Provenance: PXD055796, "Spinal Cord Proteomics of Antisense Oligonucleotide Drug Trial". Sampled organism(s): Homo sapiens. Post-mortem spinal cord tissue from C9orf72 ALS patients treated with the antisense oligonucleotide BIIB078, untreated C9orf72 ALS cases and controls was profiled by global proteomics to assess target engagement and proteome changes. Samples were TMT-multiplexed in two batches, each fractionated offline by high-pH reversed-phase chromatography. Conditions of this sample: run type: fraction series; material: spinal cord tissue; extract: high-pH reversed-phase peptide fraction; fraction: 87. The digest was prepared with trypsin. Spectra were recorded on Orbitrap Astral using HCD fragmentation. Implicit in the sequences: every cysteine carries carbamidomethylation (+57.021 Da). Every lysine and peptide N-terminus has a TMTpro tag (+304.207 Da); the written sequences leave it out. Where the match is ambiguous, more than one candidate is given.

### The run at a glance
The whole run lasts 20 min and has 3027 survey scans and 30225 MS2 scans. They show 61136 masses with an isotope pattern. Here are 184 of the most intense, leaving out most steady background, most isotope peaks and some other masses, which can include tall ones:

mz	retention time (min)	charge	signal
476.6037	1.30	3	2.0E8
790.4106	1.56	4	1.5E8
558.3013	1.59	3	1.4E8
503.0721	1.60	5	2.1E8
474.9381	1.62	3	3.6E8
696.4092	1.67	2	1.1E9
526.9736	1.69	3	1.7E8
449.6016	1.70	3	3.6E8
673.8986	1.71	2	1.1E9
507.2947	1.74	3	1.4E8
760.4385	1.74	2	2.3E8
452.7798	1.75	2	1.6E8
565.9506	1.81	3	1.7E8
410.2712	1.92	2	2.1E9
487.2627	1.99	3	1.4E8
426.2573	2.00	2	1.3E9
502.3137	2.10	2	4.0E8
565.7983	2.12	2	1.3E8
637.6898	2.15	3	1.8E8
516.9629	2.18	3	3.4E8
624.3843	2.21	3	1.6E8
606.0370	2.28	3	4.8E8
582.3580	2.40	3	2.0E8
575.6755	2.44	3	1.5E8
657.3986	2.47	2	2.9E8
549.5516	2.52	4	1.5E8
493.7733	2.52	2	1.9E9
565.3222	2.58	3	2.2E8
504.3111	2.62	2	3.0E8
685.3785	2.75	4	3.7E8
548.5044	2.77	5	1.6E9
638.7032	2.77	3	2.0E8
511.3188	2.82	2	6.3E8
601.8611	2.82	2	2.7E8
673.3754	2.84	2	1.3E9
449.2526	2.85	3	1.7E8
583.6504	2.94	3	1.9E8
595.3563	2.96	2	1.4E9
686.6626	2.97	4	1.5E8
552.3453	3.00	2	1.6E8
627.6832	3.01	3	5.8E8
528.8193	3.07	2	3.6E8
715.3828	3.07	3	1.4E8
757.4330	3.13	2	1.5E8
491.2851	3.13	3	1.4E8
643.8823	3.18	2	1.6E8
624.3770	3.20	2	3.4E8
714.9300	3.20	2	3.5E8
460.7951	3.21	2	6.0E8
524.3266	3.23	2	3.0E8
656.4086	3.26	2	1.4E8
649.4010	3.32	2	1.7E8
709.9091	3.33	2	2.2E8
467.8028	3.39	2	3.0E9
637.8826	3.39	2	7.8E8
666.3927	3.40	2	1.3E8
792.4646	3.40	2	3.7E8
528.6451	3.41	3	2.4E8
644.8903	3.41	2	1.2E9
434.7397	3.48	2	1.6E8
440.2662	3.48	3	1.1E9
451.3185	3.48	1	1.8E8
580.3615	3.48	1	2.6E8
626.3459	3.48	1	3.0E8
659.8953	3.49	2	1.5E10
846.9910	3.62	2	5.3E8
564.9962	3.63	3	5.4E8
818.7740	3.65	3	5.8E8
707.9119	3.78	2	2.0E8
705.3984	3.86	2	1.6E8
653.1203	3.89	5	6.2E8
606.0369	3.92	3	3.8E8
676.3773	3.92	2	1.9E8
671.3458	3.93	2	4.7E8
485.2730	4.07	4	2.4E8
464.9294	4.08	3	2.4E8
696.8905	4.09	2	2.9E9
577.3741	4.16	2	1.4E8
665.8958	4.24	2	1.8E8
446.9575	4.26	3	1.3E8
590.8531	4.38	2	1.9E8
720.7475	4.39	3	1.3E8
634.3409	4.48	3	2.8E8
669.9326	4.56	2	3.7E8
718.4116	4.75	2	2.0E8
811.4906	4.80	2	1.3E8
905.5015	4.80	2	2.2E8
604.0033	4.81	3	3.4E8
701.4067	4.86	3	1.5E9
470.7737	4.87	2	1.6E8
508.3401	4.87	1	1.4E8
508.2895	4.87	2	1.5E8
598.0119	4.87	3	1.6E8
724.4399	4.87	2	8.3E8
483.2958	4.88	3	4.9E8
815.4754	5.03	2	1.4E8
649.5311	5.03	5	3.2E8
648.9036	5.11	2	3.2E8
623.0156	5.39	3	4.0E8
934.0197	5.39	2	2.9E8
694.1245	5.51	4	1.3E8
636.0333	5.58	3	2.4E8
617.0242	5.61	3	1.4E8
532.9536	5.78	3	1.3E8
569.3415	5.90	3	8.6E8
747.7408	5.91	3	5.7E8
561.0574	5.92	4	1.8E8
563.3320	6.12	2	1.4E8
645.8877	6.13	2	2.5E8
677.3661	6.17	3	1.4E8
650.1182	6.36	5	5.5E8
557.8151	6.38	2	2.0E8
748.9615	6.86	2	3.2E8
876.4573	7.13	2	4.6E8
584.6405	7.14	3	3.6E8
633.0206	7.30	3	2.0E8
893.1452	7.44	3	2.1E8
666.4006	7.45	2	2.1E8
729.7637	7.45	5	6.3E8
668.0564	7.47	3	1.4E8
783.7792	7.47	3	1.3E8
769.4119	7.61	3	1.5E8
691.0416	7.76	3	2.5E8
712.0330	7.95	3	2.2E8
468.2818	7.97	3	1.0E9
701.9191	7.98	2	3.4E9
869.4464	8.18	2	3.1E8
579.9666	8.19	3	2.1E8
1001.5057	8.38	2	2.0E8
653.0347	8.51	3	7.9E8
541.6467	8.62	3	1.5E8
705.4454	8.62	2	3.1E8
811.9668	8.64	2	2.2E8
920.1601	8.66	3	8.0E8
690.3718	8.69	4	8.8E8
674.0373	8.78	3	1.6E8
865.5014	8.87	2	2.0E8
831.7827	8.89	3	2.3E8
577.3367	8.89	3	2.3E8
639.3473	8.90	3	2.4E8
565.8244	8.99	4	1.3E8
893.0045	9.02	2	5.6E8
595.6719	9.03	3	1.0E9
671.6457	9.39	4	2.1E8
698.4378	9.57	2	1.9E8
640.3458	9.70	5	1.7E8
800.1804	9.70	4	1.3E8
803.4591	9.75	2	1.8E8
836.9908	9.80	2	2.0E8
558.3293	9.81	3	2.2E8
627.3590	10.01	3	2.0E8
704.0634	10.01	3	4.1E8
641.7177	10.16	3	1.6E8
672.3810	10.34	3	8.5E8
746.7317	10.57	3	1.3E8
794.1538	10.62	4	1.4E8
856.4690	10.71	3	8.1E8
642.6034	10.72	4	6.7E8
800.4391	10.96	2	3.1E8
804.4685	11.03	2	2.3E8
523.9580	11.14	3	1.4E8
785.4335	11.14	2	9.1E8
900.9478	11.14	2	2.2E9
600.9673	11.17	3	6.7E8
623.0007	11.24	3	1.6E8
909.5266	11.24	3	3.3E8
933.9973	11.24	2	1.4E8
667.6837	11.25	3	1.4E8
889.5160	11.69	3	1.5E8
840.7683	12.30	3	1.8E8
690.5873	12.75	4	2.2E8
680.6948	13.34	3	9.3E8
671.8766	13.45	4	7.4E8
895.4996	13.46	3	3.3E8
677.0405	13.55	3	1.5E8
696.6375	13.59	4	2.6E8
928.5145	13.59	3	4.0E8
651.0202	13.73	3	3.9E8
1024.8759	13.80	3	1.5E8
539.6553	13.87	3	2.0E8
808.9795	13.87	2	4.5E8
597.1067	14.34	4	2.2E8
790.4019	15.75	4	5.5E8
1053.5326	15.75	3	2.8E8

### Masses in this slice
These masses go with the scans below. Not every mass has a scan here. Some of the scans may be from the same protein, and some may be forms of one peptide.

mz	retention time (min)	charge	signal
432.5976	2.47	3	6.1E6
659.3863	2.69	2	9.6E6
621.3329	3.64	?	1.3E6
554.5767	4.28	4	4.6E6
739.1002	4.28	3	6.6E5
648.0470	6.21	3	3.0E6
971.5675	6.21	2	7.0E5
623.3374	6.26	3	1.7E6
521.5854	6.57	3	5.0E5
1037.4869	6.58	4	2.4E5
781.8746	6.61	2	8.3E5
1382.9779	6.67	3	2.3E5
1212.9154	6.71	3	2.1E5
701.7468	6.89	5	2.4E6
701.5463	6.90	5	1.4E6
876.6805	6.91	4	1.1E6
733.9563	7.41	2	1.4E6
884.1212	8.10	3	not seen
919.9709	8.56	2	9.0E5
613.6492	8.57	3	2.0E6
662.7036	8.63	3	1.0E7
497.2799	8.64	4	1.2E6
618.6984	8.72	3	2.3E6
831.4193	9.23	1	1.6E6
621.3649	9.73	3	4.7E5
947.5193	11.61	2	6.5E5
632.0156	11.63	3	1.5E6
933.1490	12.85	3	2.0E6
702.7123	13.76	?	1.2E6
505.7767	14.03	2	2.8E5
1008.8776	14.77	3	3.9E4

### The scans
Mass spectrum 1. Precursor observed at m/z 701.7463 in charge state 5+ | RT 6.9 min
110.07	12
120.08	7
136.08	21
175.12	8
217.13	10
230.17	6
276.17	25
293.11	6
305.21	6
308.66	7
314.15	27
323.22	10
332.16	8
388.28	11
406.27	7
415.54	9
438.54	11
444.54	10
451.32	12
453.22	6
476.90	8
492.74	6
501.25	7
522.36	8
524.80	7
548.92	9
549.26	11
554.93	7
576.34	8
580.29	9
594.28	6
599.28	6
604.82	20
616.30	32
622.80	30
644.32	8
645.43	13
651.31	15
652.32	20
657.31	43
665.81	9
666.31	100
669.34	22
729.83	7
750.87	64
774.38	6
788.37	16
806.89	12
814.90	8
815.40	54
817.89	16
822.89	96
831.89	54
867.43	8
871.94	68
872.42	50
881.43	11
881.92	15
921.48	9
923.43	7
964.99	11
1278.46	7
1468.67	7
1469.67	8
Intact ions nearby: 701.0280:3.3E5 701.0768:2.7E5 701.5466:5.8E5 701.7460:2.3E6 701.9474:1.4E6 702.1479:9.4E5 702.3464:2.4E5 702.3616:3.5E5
Likeliest peptide: RDHCQWGSPFSVIEYECKPNETR selected as M+1
P(correct): 99%
From: CB1 cannabinoid receptor-interacting protein 1 (CNRIP1, Q96F85)
Explained peaks: 110.07 immonium H; 120.08 immonium F; 136.08 immonium Y; 175.12 y1; 276.17 y2; 293.11 internal EY; 305.21 tag ion; 308.66 y5²⁺; 314.15 internal SPF-H2O; 332.16 internal SPF; 415.54 b7³⁺; 444.54 b8³⁺; 476.90 b9³⁺; 492.74 b5-NH3²⁺; 501.25 b5²⁺; 524.80 y6²⁺; 554.93 b11³⁺; 576.34 b2; 594.28 b6²⁺; 599.28 y5-NH3; 604.82 y7²⁺; 616.30 y5; 622.80 b7²⁺; 657.31 b8-H2O²⁺; 666.31 b8²⁺; 669.34 y8²⁺; 750.87 y9²⁺; 788.37 b10²⁺; 806.89 y10-NH3²⁺; 815.40 y10²⁺; 822.89 b11-H2O²⁺; 831.89 b11²⁺; 871.94 y11²⁺; 872.42 b12-H2O²⁺; 881.43 b12²⁺; 921.48 y12²⁺; 964.99 y13²⁺

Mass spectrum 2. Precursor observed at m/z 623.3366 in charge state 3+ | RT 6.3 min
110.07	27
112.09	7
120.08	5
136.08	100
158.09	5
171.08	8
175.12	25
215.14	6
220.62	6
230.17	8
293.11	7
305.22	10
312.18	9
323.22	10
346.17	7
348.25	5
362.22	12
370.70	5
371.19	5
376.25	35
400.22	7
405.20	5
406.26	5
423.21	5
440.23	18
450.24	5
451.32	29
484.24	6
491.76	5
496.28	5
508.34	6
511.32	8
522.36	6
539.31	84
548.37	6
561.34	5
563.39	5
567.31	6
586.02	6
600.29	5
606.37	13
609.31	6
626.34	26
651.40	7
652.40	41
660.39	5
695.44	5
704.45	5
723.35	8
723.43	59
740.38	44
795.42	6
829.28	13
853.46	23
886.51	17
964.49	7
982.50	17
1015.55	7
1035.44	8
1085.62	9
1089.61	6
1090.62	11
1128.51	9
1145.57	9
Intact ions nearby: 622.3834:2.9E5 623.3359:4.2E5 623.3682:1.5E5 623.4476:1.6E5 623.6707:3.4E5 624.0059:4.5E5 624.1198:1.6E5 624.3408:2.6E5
Likeliest peptide: AYIAYELNSVQHR
P(correct): 99%
From: Acetyl-CoA carboxylase 1 (ACACA, Q13085)
Explained peaks: 110.07 immonium H; 112.09 immonium R-NH3; 136.08 immonium Y; 158.09 y1-NH3; 175.12 y1; 220.62 y3²⁺; 293.11 internal YE; 305.22 tag ion; 312.18 y2; 348.25 a1; 370.70 y6²⁺; 376.25 b1; 423.21 y3-NH3; 440.23 y3; 491.76 y8²⁺; 511.32 a2; 539.31 b2; 600.29 y10-NH3²⁺; 609.31 y5-NH3; 626.34 y5; 652.40 b3; 695.44 a4; 723.35 y6-NH3; 723.43 b4; 740.38 y6; 853.46 y7; 886.51 b5; 964.49 y8-H2O; 982.50 y8; 1015.55 b6; 1145.57 y9

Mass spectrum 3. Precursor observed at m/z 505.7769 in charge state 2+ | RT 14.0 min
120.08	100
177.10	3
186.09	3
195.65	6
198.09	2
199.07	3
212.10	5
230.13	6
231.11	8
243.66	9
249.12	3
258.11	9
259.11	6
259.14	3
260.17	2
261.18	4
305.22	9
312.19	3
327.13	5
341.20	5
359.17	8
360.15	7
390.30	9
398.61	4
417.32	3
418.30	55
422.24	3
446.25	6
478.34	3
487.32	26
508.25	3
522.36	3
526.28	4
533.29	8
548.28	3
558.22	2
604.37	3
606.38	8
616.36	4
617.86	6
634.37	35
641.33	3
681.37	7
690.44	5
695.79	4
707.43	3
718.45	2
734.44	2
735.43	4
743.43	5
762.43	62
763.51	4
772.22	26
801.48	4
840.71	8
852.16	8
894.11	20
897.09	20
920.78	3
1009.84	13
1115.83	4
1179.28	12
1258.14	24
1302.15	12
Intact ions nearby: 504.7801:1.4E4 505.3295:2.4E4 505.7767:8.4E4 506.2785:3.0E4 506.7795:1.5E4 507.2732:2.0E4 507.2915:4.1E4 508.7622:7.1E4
Likeliest peptide: no confident match

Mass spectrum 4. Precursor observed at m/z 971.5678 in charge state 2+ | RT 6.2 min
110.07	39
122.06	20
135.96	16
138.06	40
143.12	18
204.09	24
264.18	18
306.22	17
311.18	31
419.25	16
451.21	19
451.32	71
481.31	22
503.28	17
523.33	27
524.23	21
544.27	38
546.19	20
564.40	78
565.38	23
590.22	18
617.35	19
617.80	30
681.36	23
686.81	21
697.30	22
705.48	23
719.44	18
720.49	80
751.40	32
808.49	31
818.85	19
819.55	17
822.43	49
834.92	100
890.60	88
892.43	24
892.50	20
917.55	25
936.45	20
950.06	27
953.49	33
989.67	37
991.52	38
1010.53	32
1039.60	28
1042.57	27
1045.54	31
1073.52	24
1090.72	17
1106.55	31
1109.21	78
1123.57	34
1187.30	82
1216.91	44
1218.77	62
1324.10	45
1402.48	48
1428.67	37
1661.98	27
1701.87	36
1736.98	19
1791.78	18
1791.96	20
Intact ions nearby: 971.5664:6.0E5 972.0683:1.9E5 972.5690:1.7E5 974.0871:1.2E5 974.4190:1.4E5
Likeliest peptide: DM[Oxidation]RQ[Deamidated]TVAVGVIK
P(correct): 90%
From: Elongation factor 1-alpha 1 (EEF1A1, P68104) (or a close relative)
Explained peaks: 451.32 y1; 503.28 b2-CH4SO; 564.40 y2; 681.36 b10-NH3²⁺; 720.49 y4; 819.55 y5; 890.60 y6; 936.45 b5-NH3; 989.67 y7; 1090.72 y8; 1106.55 b7-NH3; 1123.57 b7

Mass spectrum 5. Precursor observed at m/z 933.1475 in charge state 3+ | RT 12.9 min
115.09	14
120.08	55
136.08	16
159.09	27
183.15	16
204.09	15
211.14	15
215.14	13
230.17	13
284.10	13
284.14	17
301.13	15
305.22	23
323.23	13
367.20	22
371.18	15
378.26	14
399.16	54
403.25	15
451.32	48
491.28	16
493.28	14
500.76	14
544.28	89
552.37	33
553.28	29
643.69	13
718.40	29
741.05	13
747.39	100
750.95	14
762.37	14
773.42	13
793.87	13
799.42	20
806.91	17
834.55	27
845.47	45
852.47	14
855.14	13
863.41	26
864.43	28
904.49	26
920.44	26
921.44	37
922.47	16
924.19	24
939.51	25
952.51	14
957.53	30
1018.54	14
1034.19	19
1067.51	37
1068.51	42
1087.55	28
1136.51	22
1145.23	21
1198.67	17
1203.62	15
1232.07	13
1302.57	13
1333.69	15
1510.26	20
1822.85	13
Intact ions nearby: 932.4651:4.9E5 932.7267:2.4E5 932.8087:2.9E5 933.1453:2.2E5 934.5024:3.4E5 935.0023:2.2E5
Likeliest peptide: VQGEWNSVLEFTYSNGETK selected as M+1
P(correct): 90%
From: Oxysterol-binding protein-related protein 11 (OSBPL11, Q9BXB4)
Explained peaks: 120.08 immonium F; 136.08 immonium Y; 159.09 immonium W; 305.22 tag ion; 451.32 y1; 552.37 y2; 718.40 b4; 852.47 y5; 904.49 b5; 922.47 y6-NH3; 939.51 y6; 1018.54 b6; 1087.55 b7-H2O; 1203.62 y8

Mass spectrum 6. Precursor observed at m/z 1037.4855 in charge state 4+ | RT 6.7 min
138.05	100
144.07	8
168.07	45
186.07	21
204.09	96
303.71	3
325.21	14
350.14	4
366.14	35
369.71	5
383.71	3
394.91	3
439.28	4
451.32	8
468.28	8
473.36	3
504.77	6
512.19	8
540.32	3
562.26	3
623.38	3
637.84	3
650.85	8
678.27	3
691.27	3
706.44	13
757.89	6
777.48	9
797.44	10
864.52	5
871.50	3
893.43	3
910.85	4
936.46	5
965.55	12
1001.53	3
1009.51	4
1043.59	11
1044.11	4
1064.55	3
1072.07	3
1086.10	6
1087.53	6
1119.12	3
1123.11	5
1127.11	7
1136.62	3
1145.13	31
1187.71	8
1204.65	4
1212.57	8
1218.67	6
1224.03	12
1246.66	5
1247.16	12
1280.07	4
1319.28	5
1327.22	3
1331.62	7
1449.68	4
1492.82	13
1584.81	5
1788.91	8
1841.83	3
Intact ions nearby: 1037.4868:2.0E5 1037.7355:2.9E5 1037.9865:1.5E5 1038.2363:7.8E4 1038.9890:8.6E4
Likeliest peptide: YTLDPNITSAGPTK plus an N-glycan near 2061 Da; its composition is open
P(correct): 90%
From: Plexin-B1 (PLXNB1, O43157)
Explained peaks: 138.05 ox HexNAc fragment; 144.07 ox HexNAc fragment; 168.07 ox HexNAc-2H2O; 186.07 ox HexNAc-H2O; 204.09 ox HexNAc; 325.21 y3²⁺; 366.14 ox HexHexNAc; 451.32 y1; 468.28 b1; 512.19 ox HexHexNAcFuc; 706.44 y4; 777.48 y5; 797.44 b4; 864.52 y6; 965.55 y7; 1043.59 Y0²⁺; 1145.13 Y1²⁺; 1204.65 b8-H2O; 1246.66 Y2²⁺; 1247.16 Y2²⁺ 13C

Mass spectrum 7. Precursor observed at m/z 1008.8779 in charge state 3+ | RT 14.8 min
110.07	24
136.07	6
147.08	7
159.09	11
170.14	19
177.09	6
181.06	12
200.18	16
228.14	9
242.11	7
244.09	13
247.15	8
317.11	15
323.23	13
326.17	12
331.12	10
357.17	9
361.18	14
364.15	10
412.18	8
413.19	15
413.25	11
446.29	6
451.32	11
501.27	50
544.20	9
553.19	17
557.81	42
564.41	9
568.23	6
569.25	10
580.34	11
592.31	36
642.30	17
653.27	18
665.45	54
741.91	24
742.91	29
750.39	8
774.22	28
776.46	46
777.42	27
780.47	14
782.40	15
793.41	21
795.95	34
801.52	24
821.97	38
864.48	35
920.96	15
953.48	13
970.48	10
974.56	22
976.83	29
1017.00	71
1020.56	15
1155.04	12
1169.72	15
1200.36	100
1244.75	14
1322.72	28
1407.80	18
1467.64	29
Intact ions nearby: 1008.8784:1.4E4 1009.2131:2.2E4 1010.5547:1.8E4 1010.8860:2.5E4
Likeliest peptide: EYGPIHILWSASEEDLVDTLK selected as M+1
P(correct): 90%
From: Sorting nexin-7 (SNX7, Q9UNH6)
Explained peaks: 110.07 immonium H; 136.07 immonium Y; 159.09 immonium W; 451.32 y1; 501.27 b6²⁺; 557.81 b7²⁺; 564.41 y2; 665.45 y3; 741.91 b10-H2O²⁺; 777.42 b11-H2O²⁺; 780.47 y4; 864.48 b5

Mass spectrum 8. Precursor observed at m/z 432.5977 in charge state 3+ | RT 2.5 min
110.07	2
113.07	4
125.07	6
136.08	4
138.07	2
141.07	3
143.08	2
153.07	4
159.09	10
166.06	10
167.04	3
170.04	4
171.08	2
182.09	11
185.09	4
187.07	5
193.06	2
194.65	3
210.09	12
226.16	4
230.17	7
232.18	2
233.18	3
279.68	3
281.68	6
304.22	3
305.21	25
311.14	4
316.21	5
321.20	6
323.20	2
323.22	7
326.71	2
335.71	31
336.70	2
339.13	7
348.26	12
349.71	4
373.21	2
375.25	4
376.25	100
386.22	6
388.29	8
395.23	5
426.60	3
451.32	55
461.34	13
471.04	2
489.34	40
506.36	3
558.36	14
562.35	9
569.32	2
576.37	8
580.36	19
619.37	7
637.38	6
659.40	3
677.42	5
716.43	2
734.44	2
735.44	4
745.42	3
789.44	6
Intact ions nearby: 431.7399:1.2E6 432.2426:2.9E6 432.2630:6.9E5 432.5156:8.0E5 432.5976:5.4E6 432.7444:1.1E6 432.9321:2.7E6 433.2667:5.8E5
Likeliest peptide: ALST[Dehydrated]GEK
P(correct): 35%
Other candidates: ALSTGE[Dehydrated]K (confidence 35%); ALS[Dehydrated]TGEK (confidence 20%)
The site of the modification is ambiguous.
From: Peptidyl-prolyl cis-trans isomerase A (PPIA, P62937) (or a close relative)
Explained peaks (top candidate): 113.07 internal T[Dehydrated]G-CO; 141.07 internal T[Dehydrated]G; 143.08 internal ST[Dehydrated]-CO; 153.07 internal ST[Dehydrated]-H2O; 171.08 internal ST[Dehydrated]; 187.07 internal GE; 226.16 y1²⁺; 281.68 y2-H2O²⁺; 305.21 tag ion; 348.26 a1; 376.25 b1; 395.23 y5-H2O²⁺; 426.60 parent-H2O³⁺; 451.32 y1; 461.34 a2; 489.34 b2; 558.36 b3-H2O; 562.35 y2-H2O; 576.37 b3; 580.36 y2; 619.37 y3-H2O; 637.38 y3; 659.40 b4; 716.43 b5; 789.44 y5-H2O

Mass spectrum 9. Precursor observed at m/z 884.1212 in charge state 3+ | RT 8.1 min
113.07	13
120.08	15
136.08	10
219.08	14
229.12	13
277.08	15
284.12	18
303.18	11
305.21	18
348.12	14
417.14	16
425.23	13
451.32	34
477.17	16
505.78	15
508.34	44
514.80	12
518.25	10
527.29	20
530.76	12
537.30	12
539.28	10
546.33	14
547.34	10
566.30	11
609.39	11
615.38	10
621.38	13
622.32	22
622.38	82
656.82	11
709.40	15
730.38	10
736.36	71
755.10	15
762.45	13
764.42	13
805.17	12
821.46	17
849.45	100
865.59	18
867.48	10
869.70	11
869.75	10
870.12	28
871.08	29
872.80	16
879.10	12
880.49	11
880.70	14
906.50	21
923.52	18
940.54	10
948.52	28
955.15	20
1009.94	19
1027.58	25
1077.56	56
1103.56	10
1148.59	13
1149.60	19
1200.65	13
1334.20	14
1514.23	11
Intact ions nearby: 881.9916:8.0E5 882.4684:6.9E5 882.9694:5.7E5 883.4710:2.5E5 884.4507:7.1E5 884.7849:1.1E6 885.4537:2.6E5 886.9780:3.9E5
Likeliest peptide: EGMNIVEAM[Oxidation]ERFGSRN[Deamidated]GK
P(correct): 90%
From: Peptidyl-prolyl cis-trans isomerase A (PPIA, P62937)
Explained peaks: 120.08 immonium F; 305.21 tag ion; 348.12 internal EAM[Oxidation]; 451.32 y1; 477.17 internal EAM[Oxidation]E; 508.34 y2; 527.29 y7-NH3²⁺; 622.32 b3; 736.36 b4; 762.45 y4-NH3; 849.45 b5; 906.50 y6-NH3; 923.52 y6; 948.52 b6; 1077.56 b7; 1148.59 b8

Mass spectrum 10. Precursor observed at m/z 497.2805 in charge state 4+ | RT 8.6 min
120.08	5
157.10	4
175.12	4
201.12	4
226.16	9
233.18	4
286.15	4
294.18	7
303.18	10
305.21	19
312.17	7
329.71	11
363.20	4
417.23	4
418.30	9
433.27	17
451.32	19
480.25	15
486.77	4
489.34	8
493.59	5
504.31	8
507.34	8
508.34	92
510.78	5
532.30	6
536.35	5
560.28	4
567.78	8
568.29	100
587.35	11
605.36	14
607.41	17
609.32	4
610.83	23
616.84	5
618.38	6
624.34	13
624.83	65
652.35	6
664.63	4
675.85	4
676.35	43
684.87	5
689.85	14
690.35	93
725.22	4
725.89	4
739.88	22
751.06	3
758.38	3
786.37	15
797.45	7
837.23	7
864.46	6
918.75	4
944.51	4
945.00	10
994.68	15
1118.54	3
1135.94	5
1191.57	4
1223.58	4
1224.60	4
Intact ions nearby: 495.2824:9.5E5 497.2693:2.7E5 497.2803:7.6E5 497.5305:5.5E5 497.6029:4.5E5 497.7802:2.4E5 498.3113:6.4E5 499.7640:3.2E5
Likeliest peptide: LAEMDRDLMVGK
P(correct): 99%
From: Protein LZIC (LZIC, Q8WZA0)
Explained peaks: 226.16 y1²⁺; 305.21 tag ion; 418.30 b1; 451.32 y1; 489.34 b2; 508.34 y2; 510.78 b6²⁺; 568.29 b7²⁺; 607.41 y3; 610.83 y8-NH3²⁺; 618.38 b3; 624.83 b8²⁺; 676.35 y9-NH3²⁺; 684.87 y9²⁺; 690.35 b9²⁺; 739.88 b10²⁺; 1118.54 b7-NH3

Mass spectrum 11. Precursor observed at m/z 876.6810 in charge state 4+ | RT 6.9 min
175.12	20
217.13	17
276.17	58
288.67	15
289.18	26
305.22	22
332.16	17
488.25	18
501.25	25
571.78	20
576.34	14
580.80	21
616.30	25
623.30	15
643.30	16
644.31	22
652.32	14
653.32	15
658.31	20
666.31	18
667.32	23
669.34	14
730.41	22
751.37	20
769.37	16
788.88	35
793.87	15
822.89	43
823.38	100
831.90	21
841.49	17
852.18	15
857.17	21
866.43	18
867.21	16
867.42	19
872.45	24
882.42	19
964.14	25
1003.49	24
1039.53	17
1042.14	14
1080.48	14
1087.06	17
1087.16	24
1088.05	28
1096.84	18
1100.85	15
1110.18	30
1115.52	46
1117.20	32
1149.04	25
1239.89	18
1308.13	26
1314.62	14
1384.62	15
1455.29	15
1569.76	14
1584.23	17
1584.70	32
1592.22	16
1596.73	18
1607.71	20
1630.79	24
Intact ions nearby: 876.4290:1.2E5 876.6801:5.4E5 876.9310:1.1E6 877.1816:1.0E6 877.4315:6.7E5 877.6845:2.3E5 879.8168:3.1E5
Likeliest peptide: RDHCQWGSPFSVIEYECKPNETR
P(correct): 90%
From: CB1 cannabinoid receptor-interacting protein 1 (CNRIP1, Q96F85)
Explained peaks: 175.12 y1; 276.17 y2; 288.67 b2²⁺; 332.16 internal SPF; 501.25 b5²⁺; 576.34 b2; 616.30 y5; 666.31 b8²⁺; 669.34 y8²⁺; 822.89 b11-H2O²⁺; 823.38 b11-NH3²⁺; 831.90 b11²⁺; 1087.06 y15²⁺; 1314.62 b8-NH3

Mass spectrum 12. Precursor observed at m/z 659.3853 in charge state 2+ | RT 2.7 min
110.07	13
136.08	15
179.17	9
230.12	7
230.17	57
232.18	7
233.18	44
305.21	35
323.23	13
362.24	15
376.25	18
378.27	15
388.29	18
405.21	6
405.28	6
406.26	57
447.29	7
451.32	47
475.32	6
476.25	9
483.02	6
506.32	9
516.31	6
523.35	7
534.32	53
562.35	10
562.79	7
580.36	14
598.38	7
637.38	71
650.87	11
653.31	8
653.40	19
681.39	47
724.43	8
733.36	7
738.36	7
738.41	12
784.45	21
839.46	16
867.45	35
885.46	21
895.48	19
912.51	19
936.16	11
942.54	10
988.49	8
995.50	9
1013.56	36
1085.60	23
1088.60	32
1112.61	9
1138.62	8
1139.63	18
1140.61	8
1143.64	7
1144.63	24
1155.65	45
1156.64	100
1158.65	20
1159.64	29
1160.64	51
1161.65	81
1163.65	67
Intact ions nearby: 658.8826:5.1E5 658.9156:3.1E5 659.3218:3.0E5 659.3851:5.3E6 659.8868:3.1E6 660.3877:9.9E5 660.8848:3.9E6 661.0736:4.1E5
Likeliest peptide: AAAYGEK
P(correct): 95%
From: HEAT repeat-containing protein 1 (HEATR1, Q9H583)
Explained peaks: 136.08 immonium Y; 305.21 tag ion; 376.25 b1; 447.29 b2; 451.32 y1; 562.35 y2-H2O; 580.36 y2; 637.38 y3; 650.87 parent-NH3²⁺; 653.40 a4; 681.39 b4; 738.41 b5; 839.46 a6; 867.45 b6

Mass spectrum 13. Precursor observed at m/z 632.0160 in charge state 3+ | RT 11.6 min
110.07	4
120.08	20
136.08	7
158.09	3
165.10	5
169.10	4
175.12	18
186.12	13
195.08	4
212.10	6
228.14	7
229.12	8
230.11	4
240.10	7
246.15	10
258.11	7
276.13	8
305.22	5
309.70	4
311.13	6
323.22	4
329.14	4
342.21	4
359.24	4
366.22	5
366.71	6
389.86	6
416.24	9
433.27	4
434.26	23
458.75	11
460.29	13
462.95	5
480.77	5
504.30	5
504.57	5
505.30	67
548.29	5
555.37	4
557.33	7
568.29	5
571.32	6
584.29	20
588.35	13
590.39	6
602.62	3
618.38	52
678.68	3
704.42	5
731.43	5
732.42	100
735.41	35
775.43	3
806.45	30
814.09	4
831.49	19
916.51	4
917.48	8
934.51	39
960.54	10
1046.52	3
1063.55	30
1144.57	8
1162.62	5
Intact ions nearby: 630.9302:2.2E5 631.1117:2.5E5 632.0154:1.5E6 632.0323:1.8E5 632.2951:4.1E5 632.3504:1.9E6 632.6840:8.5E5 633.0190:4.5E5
Likeliest peptide: EAINVEQAFQTIAR
P(correct): 99%
From: Ras-related protein Rab-7a (RAB7A, P51149)
Explained peaks: 120.08 immonium F; 158.09 y1-NH3; 175.12 y1; 212.10 internal QT-H2O; 228.14 internal IN; 229.12 internal VE; 230.11 internal QT; 240.10 internal EQ-H2O; 246.15 y2; 258.11 internal EQ; 276.13 internal FQ; 305.22 tag ion; 311.13 internal EQA-H2O; 329.14 internal EQA; 342.21 y3-NH3; 359.24 y3; 434.26 b1; 458.75 y8-H2O²⁺; 460.29 y4; 505.30 b2; 571.32 y5-NH3; 588.35 y5; 590.39 a3; 618.38 b3; 704.42 a4; 732.42 b4; 735.41 y6; 806.45 y7; 831.49 b5; 916.51 y8-H2O; 917.48 y8-NH3; 934.51 y8; 960.54 b6; 1046.52 y9-NH3; 1063.55 y9; 1162.62 y10

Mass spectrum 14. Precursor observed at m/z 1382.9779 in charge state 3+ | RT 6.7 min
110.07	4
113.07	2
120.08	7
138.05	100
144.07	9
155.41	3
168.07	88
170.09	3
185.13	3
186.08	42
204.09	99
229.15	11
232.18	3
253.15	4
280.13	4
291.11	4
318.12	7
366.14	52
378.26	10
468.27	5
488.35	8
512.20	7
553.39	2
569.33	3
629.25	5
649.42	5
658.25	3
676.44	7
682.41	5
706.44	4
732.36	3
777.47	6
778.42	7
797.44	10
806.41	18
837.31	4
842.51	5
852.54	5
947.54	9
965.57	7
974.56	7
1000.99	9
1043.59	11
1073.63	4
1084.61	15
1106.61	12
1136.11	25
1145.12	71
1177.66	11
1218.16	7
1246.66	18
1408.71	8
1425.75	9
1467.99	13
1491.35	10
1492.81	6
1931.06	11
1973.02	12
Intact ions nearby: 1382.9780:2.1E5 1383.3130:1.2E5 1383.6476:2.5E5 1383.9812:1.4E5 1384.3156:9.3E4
Likeliest peptide: YTLDPNITSAGPTK plus an N-glycan near 2061 Da; its composition is open
P(correct): 90%
From: Plexin-B1 (PLXNB1, O43157)
Explained peaks: 138.05 ox HexNAc fragment; 144.07 ox HexNAc fragment; 168.07 ox HexNAc-2H2O; 186.08 ox HexNAc-H2O; 204.09 ox HexNAc; 366.14 ox HexHexNAc; 468.27 b1; 512.20 ox HexHexNAcFuc; 569.33 b2; 649.42 y3; 682.41 b3; 706.44 y4; 777.47 y5; 797.44 b4; 947.54 y7-H2O; 965.57 y7; 1043.59 Y0²⁺; 1145.12 Y1²⁺; 1218.16 Y1+Fuc²⁺; 1246.66 Y2²⁺; 1408.71 Y4²⁺

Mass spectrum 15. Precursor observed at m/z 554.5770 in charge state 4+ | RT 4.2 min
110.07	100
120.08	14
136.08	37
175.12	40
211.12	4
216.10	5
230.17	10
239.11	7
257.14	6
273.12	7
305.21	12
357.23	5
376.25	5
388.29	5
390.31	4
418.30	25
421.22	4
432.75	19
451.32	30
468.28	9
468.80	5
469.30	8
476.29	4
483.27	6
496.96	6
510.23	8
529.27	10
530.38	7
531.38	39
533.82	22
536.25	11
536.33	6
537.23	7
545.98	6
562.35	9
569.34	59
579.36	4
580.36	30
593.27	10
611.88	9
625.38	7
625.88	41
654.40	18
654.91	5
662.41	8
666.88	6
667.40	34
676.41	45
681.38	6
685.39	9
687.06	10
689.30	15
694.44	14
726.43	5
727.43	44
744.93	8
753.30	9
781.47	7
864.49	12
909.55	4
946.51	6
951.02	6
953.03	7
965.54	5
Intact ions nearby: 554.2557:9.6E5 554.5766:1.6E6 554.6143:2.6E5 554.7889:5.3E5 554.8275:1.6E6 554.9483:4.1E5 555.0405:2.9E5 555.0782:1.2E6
Likeliest peptide: AKEEAITHFEK
P(correct): 99%
From: E3 ubiquitin-protein ligase TRIM36 (TRIM36, Q9NQ86)
Explained peaks: 110.07 immonium H; 120.08 immonium F; 211.12 internal TH-CO; 239.11 internal TH; 305.21 tag ion; 376.25 b1; 432.75 y4²⁺; 451.32 y1; 469.30 b3²⁺; 483.27 y5²⁺; 496.96 b8³⁺; 533.82 b4²⁺; 545.98 b9³⁺; 562.35 y2-H2O; 569.34 b5²⁺; 580.36 y2; 625.88 b6²⁺; 667.40 b7-H2O²⁺; 676.41 b7²⁺; 727.43 y3; 744.93 b8²⁺; 864.49 y4; 965.54 y5
Probable co-eluting peptide: ILYSQCGDVM[Oxidation]R (3+), giving 175.12 y1; 421.22 y3; 531.38 b2; 536.25 y4; 593.27 y5; 694.44 b3; 753.30 y6; 781.47 b4

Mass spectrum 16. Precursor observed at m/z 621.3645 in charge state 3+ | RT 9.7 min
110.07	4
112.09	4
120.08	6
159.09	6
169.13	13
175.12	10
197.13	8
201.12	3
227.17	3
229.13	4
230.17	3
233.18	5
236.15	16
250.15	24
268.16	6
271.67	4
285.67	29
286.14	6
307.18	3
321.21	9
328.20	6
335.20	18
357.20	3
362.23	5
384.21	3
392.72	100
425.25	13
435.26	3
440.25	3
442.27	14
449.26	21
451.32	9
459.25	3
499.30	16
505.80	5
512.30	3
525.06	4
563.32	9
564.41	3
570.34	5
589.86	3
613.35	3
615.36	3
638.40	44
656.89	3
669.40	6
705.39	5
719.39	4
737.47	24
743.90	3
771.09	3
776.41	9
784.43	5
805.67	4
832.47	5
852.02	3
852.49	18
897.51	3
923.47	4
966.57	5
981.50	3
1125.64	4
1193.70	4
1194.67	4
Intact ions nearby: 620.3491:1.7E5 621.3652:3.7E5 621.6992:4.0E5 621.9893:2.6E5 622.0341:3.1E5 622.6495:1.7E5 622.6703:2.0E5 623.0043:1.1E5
Likeliest peptide: GHAVN[Deamidated]LLDVPVPVAR
P(correct): 99%
From: Dynamin-1-like protein (DNM1L, O00429)
Explained peaks: 110.07 immonium H; 112.09 immonium R-NH3; 169.13 internal VP-CO; 175.12 y1; 197.13 internal VP; 227.17 internal LL; 229.13 y2-NH3; 250.15 b2²⁺; 268.16 internal PVA; 285.67 b3²⁺; 286.14 internal AVN[Deamidated]; 328.20 y3-NH3; 335.20 b4²⁺; 362.23 b1; 384.21 b5-NH3²⁺; 392.72 b5²⁺; 425.25 y4-NH3; 440.25 b6-H2O²⁺; 442.27 y4; 449.26 b6²⁺; 499.30 b2; 505.80 b7²⁺; 563.32 b8²⁺; 570.34 b3; 615.36 parent-H2O³⁺; 638.40 y6; 669.40 b4; 737.47 y7; 784.43 b5; 852.49 y8; 897.51 b6; 1125.64 b8; 1193.70 y11

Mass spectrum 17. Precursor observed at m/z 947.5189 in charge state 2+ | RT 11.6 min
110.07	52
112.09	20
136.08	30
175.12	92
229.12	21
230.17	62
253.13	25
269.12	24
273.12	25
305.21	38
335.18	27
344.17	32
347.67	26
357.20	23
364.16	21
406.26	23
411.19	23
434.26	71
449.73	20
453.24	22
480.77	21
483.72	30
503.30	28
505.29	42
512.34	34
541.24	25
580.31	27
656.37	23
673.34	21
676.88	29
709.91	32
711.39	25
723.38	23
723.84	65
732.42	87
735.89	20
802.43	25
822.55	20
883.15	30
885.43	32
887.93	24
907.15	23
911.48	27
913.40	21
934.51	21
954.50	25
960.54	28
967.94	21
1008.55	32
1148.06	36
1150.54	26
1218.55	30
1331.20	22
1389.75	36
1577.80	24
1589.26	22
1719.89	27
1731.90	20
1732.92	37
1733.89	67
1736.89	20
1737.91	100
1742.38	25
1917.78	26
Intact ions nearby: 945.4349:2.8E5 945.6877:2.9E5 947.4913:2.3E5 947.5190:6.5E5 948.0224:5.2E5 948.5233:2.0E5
Same neutral mass as scan 13, at another charge and at about the same time. Shared peaks include scan 13's b1, b2, b4, b6, y1 and y8.
Likeliest peptide: EAINVEQAFQTIAR
P(correct): 90%
From: Ras-related protein Rab-7a (RAB7A, P51149)
Explained peaks: 112.09 immonium R-NH3; 175.12 y1; 305.21 tag ion; 406.26 a1; 434.26 b1; 505.29 b2; 732.42 b4; 934.51 y8; 960.54 b6; 1389.75 y12; 1719.89 b13

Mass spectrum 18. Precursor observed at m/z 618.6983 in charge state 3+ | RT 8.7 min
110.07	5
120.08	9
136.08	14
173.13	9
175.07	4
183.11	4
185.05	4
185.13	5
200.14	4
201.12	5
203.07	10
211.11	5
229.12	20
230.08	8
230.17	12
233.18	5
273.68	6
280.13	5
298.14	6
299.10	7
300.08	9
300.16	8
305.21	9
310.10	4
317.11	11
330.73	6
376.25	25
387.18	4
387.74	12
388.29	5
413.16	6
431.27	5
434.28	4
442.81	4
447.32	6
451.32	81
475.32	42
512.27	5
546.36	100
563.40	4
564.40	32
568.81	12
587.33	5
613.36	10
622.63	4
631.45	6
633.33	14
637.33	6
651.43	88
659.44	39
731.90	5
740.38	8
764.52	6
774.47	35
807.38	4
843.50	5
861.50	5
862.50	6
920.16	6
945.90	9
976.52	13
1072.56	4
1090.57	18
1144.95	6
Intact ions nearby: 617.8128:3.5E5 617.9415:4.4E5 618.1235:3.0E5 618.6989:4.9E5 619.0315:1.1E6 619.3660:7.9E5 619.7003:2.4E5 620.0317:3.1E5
Likeliest peptide: AVALDSDNISLK
P(correct): 99%
From: Neuron navigator 1 (NAV1, Q8NEY1)
Explained peaks: 173.13 internal IS-CO; 175.07 internal DS-CO; 183.11 internal IS-H2O; 185.05 internal DS-H2O; 201.12 internal IS; 203.07 internal DS; 229.12 internal LD; 230.08 internal DN; 299.10 internal SDN-H2O; 300.16 internal ALD; 305.21 tag ion; 317.11 internal SDN; 376.25 b1; 431.27 y5-NH3²⁺; 447.32 a2; 451.32 y1; 475.32 b2; 546.36 b3; 564.40 y2; 651.43 y3; 659.44 b4; 764.52 y4; 774.47 b5; 861.50 b6; 976.52 b7; 1072.56 b8-H2O; 1090.57 b8

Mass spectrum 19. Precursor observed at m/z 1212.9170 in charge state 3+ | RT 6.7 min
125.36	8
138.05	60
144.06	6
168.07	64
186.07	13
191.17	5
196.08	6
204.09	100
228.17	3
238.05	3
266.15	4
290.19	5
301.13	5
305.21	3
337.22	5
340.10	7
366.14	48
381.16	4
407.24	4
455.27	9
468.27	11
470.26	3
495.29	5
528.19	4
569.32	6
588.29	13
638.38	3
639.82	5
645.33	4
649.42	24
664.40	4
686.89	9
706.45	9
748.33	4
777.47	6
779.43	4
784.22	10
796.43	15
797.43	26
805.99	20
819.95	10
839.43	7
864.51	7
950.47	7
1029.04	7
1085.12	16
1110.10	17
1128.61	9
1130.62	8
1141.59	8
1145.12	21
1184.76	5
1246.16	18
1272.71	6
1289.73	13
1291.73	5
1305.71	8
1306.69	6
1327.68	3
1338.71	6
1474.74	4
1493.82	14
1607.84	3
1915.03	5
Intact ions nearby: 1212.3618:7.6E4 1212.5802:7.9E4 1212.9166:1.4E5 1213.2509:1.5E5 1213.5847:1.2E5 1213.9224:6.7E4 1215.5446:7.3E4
Likeliest peptide: YTLDPNITSAGPTK, glycosylated (about 1550 Da of glycan, composition uncertain), taking the precursor as the M+1 isotope peak
P(correct): 90%
From: Plexin-B1 (PLXNB1, O43157)
Explained peaks: 138.05 ox HexNAc fragment; 144.06 ox HexNAc fragment; 168.07 ox HexNAc-2H2O; 186.07 ox HexNAc-H2O; 204.09 ox HexNAc; 305.21 tag ion; 366.14 ox HexHexNAc; 468.27 b1; 528.19 ox Hex2HexNAc; 569.32 b2; 649.42 y3; 664.40 b3-H2O; 777.47 y5; 779.43 b4-H2O; 797.43 b4; 864.51 y6; 1145.12 Y1²⁺; 1272.71 y10-NH3; 1289.73 y10; 1327.68 Y3²⁺

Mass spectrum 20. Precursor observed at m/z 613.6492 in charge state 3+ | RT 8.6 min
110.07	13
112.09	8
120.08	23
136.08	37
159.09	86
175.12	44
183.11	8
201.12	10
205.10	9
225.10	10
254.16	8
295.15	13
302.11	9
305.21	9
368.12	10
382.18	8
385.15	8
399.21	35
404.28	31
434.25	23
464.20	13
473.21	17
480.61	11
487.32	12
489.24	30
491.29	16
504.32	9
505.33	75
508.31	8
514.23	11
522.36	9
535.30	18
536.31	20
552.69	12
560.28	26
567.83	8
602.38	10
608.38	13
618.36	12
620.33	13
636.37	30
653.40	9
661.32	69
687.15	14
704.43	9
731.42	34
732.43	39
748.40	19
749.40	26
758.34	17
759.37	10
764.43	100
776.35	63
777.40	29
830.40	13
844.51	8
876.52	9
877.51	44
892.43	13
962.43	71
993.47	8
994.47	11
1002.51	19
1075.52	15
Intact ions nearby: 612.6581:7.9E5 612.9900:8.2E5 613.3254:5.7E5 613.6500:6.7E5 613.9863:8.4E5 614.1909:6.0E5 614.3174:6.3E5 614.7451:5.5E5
Likeliest peptide: VTMQIWDTAGQER
P(correct): 99%
From: Ras-related protein Rab-7a (RAB7A, P51149) (or a close relative)
Explained peaks: 112.09 immonium R-NH3; 159.09 immonium W; 175.12 y1; 302.11 internal WD; 305.21 tag ion; 404.28 b1; 473.21 y8-NH3²⁺; 487.32 b2-H2O; 489.24 y4; 505.33 b2; 560.28 y5; 608.38 a3; 618.36 b3-H2O; 636.37 b3; 661.32 y6; 758.34 y7-H2O; 764.43 b4; 776.35 y7; 877.51 b5; 962.43 y8; 1075.52 y9

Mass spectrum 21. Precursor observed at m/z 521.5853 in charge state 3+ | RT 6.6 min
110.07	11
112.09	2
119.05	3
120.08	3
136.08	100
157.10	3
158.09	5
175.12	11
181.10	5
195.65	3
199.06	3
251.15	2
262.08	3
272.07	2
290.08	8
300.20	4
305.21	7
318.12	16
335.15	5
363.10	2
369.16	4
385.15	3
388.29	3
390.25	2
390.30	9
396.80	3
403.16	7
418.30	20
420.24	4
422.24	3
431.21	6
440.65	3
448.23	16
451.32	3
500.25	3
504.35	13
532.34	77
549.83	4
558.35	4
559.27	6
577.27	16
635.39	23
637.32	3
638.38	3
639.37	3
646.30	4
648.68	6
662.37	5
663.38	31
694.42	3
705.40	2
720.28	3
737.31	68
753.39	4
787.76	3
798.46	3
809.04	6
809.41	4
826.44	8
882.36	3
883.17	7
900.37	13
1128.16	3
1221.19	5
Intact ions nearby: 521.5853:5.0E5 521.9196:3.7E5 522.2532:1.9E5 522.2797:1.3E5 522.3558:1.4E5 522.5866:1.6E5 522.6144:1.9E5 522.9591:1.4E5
Likeliest peptide: INMYCELCR
P(correct): 99%
From: E3 ubiquitin-protein ligase TRIM36 (TRIM36, Q9NQ86)
Explained peaks: 112.09 immonium R-NH3; 136.08 immonium Y; 158.09 y1-NH3; 175.12 y1; 262.08 internal CE-CO; 272.07 internal CE-H2O; 290.08 internal CE; 305.21 tag ion; 318.12 y2-NH3; 335.15 y2; 369.16 y5²⁺; 385.15 internal CEL-H2O; 390.30 a1; 403.16 internal CEL; 418.30 b1; 431.21 y3-NH3; 448.23 y3; 504.35 a2; 532.34 b2; 559.27 y4-H2O; 577.27 y4; 635.39 a3; 663.38 b3; 720.28 y5-NH3; 737.31 y5; 809.41 b4-NH3; 826.44 b4; 882.36 y6-H2O; 900.37 y6

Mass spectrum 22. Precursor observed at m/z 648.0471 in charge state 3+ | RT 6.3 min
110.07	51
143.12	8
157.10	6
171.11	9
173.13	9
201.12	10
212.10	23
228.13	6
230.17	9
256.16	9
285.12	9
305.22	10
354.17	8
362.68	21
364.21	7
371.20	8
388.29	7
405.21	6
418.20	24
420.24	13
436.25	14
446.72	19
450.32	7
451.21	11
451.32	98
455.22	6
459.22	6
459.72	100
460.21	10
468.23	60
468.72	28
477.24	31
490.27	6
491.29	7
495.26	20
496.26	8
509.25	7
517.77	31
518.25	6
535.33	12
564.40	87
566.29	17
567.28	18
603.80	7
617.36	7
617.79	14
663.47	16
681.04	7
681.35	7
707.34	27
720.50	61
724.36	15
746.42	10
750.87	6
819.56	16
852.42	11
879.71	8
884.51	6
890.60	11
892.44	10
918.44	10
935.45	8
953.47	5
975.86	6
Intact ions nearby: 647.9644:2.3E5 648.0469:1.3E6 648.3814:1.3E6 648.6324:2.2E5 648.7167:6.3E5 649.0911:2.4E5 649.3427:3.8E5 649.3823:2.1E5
Same neutral mass as scan 4, in a different charge state and at about the same time. A modification may sit on another residue here, which would move the fragments between the two sites. The peaks in common include that scan's y1, y2, y4, y5 and y6.
Likeliest peptide: DM[Oxidation]R[Deamidated]QTVAVGVIK
P(correct): 90%
From: Elongation factor 1-alpha 1 (EEF1A1, P68104) (or a close relative)
Explained peaks: 143.12 internal VA-CO; 157.10 internal VG; 171.11 internal VA; 173.13 internal TV-CO; 201.12 internal TV; 228.13 internal AVG; 256.16 internal VGV; 305.22 tag ion; 354.17 b3-NH3²⁺; 362.68 b3²⁺; 418.20 b4-NH3²⁺; 420.24 b1; 451.32 y1; 468.23 b5-H2O²⁺; 468.72 b5-NH3²⁺; 477.24 b5²⁺; 517.77 b6-H2O²⁺; 518.25 b6-NH3²⁺; 564.40 y2; 567.28 b2; 663.47 y3; 681.35 b10-NH3²⁺; 707.34 b3-NH3; 720.50 y4; 724.36 b3; 746.42 b11²⁺; 819.56 y5; 852.42 b4; 890.60 y6; 935.45 b5-H2O; 953.47 b5

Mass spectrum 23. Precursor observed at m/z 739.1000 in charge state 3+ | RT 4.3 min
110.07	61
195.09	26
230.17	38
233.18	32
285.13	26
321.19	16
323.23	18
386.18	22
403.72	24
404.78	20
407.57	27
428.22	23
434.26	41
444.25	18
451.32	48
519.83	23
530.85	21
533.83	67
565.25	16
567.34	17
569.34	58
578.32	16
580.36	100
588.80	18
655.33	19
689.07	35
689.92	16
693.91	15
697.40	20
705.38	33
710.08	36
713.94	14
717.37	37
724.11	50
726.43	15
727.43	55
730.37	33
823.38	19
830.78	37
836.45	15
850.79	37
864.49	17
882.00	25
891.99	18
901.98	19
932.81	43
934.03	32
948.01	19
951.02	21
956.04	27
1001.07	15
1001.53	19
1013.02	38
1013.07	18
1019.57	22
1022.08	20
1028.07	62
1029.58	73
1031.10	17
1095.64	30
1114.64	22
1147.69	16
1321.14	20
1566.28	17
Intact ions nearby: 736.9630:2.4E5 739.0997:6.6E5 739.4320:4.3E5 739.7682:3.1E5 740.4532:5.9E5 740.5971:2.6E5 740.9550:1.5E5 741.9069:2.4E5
Same neutral mass as scan 15, at another charge and at about the same time. Shared peaks include scan 15's b4²⁺, b5²⁺, y1, y2, y3 and y4.
Likeliest peptide: AKEEAITHFEK
P(correct): 99%
From: E3 ubiquitin-protein ligase TRIM36 (TRIM36, Q9NQ86)
Explained peaks: 110.07 immonium H; 386.18 internal THF; 404.78 b2²⁺; 451.32 y1; 533.83 b4²⁺; 569.34 b5²⁺; 580.36 y2; 727.43 y3; 864.49 y4

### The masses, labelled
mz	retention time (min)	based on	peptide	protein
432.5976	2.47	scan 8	ALST[Dehydrated]GEK (site uncertain)	PPIA (or a close relative)
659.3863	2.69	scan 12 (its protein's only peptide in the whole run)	AAAYGEK	HEATR1 (rests on one peptide)
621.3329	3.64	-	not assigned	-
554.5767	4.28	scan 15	AKEEAITHFEK	TRIM36
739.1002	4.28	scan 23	AKEEAITHFEK	TRIM36
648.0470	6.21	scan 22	DM[Oxidation]R[Deamidated]QTVAVGVIK	EEF1A1 (or a close relative)
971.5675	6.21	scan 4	DM[Oxidation]RQ[Deamidated]TVAVGVIK	EEF1A1 (or a close relative)
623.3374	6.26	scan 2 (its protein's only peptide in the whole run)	AYIAYELNSVQHR	ACACA (rests on one peptide)
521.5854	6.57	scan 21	INMYCELCR	TRIM36
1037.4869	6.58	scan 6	YTLDPNITSAGPTK with an N-glycan of about 2061 Da, composition not settled	PLXNB1
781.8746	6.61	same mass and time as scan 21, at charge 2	INMYCELCR	TRIM36
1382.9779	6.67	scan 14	YTLDPNITSAGPTK with an N-glycan of about 2061 Da, composition not settled	PLXNB1
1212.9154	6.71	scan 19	YTLDPNITSAGPTK, glycosylated (about 1550 Da of glycan, composition uncertain), taking the precursor as the M+1 isotope peak	PLXNB1
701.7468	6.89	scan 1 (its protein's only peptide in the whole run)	RDHCQWGSPFSVIEYECKPNETR selected as M+1	CNRIP1 (rests on one peptide)
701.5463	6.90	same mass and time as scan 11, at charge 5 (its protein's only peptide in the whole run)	RDHCQWGSPFSVIEYECKPNETR	CNRIP1 (rests on one peptide)
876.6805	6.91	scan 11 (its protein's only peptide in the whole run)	RDHCQWGSPFSVIEYECKPNETR	CNRIP1 (rests on one peptide)
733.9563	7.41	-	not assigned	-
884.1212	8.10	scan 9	EGMNIVEAM[Oxidation]ERFGSRN[Deamidated]GK	PPIA
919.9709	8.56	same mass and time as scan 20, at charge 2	VTMQIWDTAGQER	RAB7A (or a close relative)
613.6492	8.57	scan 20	VTMQIWDTAGQER	RAB7A (or a close relative)
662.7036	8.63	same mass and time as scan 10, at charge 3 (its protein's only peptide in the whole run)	LAEMDRDLMVGK	LZIC (rests on one peptide)
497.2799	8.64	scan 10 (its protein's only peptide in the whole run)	LAEMDRDLMVGK	LZIC (rests on one peptide)
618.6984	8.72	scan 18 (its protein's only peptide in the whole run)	AVALDSDNISLK	NAV1 (rests on one peptide)
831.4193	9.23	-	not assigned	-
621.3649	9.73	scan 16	GHAVN[Deamidated]LLDVPVPVAR	DNM1L
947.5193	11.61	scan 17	EAINVEQAFQTIAR	RAB7A
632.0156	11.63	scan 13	EAINVEQAFQTIAR	RAB7A
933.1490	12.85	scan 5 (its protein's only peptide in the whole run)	VQGEWNSVLEFTYSNGETK selected as M+1	OSBPL11 (rests on one peptide)
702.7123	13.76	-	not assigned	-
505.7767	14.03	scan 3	not assigned	-
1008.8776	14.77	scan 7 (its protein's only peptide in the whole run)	EYGPIHILWSASEEDLVDTLK selected as M+1	SNX7 (rests on one peptide)

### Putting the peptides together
- Scans 8 and 9: 2 peptides of Peptidyl-prolyl cis-trans isomerase A (PPIA, P62937). These scans cover residues 38-44 and 134-151 of its 165 residues. 1 of the peptides could also come from a close relative.
- Scans 13, 17 and 20: 2 peptides of Ras-related protein Rab-7a (RAB7A, P51149). These scans cover residues 57-69 and 158-171 of its 207 residues. 1 of the peptides could also come from a close relative.
- Scans 15, 21 and 23: 2 peptides of E3 ubiquitin-protein ligase TRIM36 (TRIM36, Q9NQ86). These scans cover residues 220-228 and 295-305 of its 728 residues.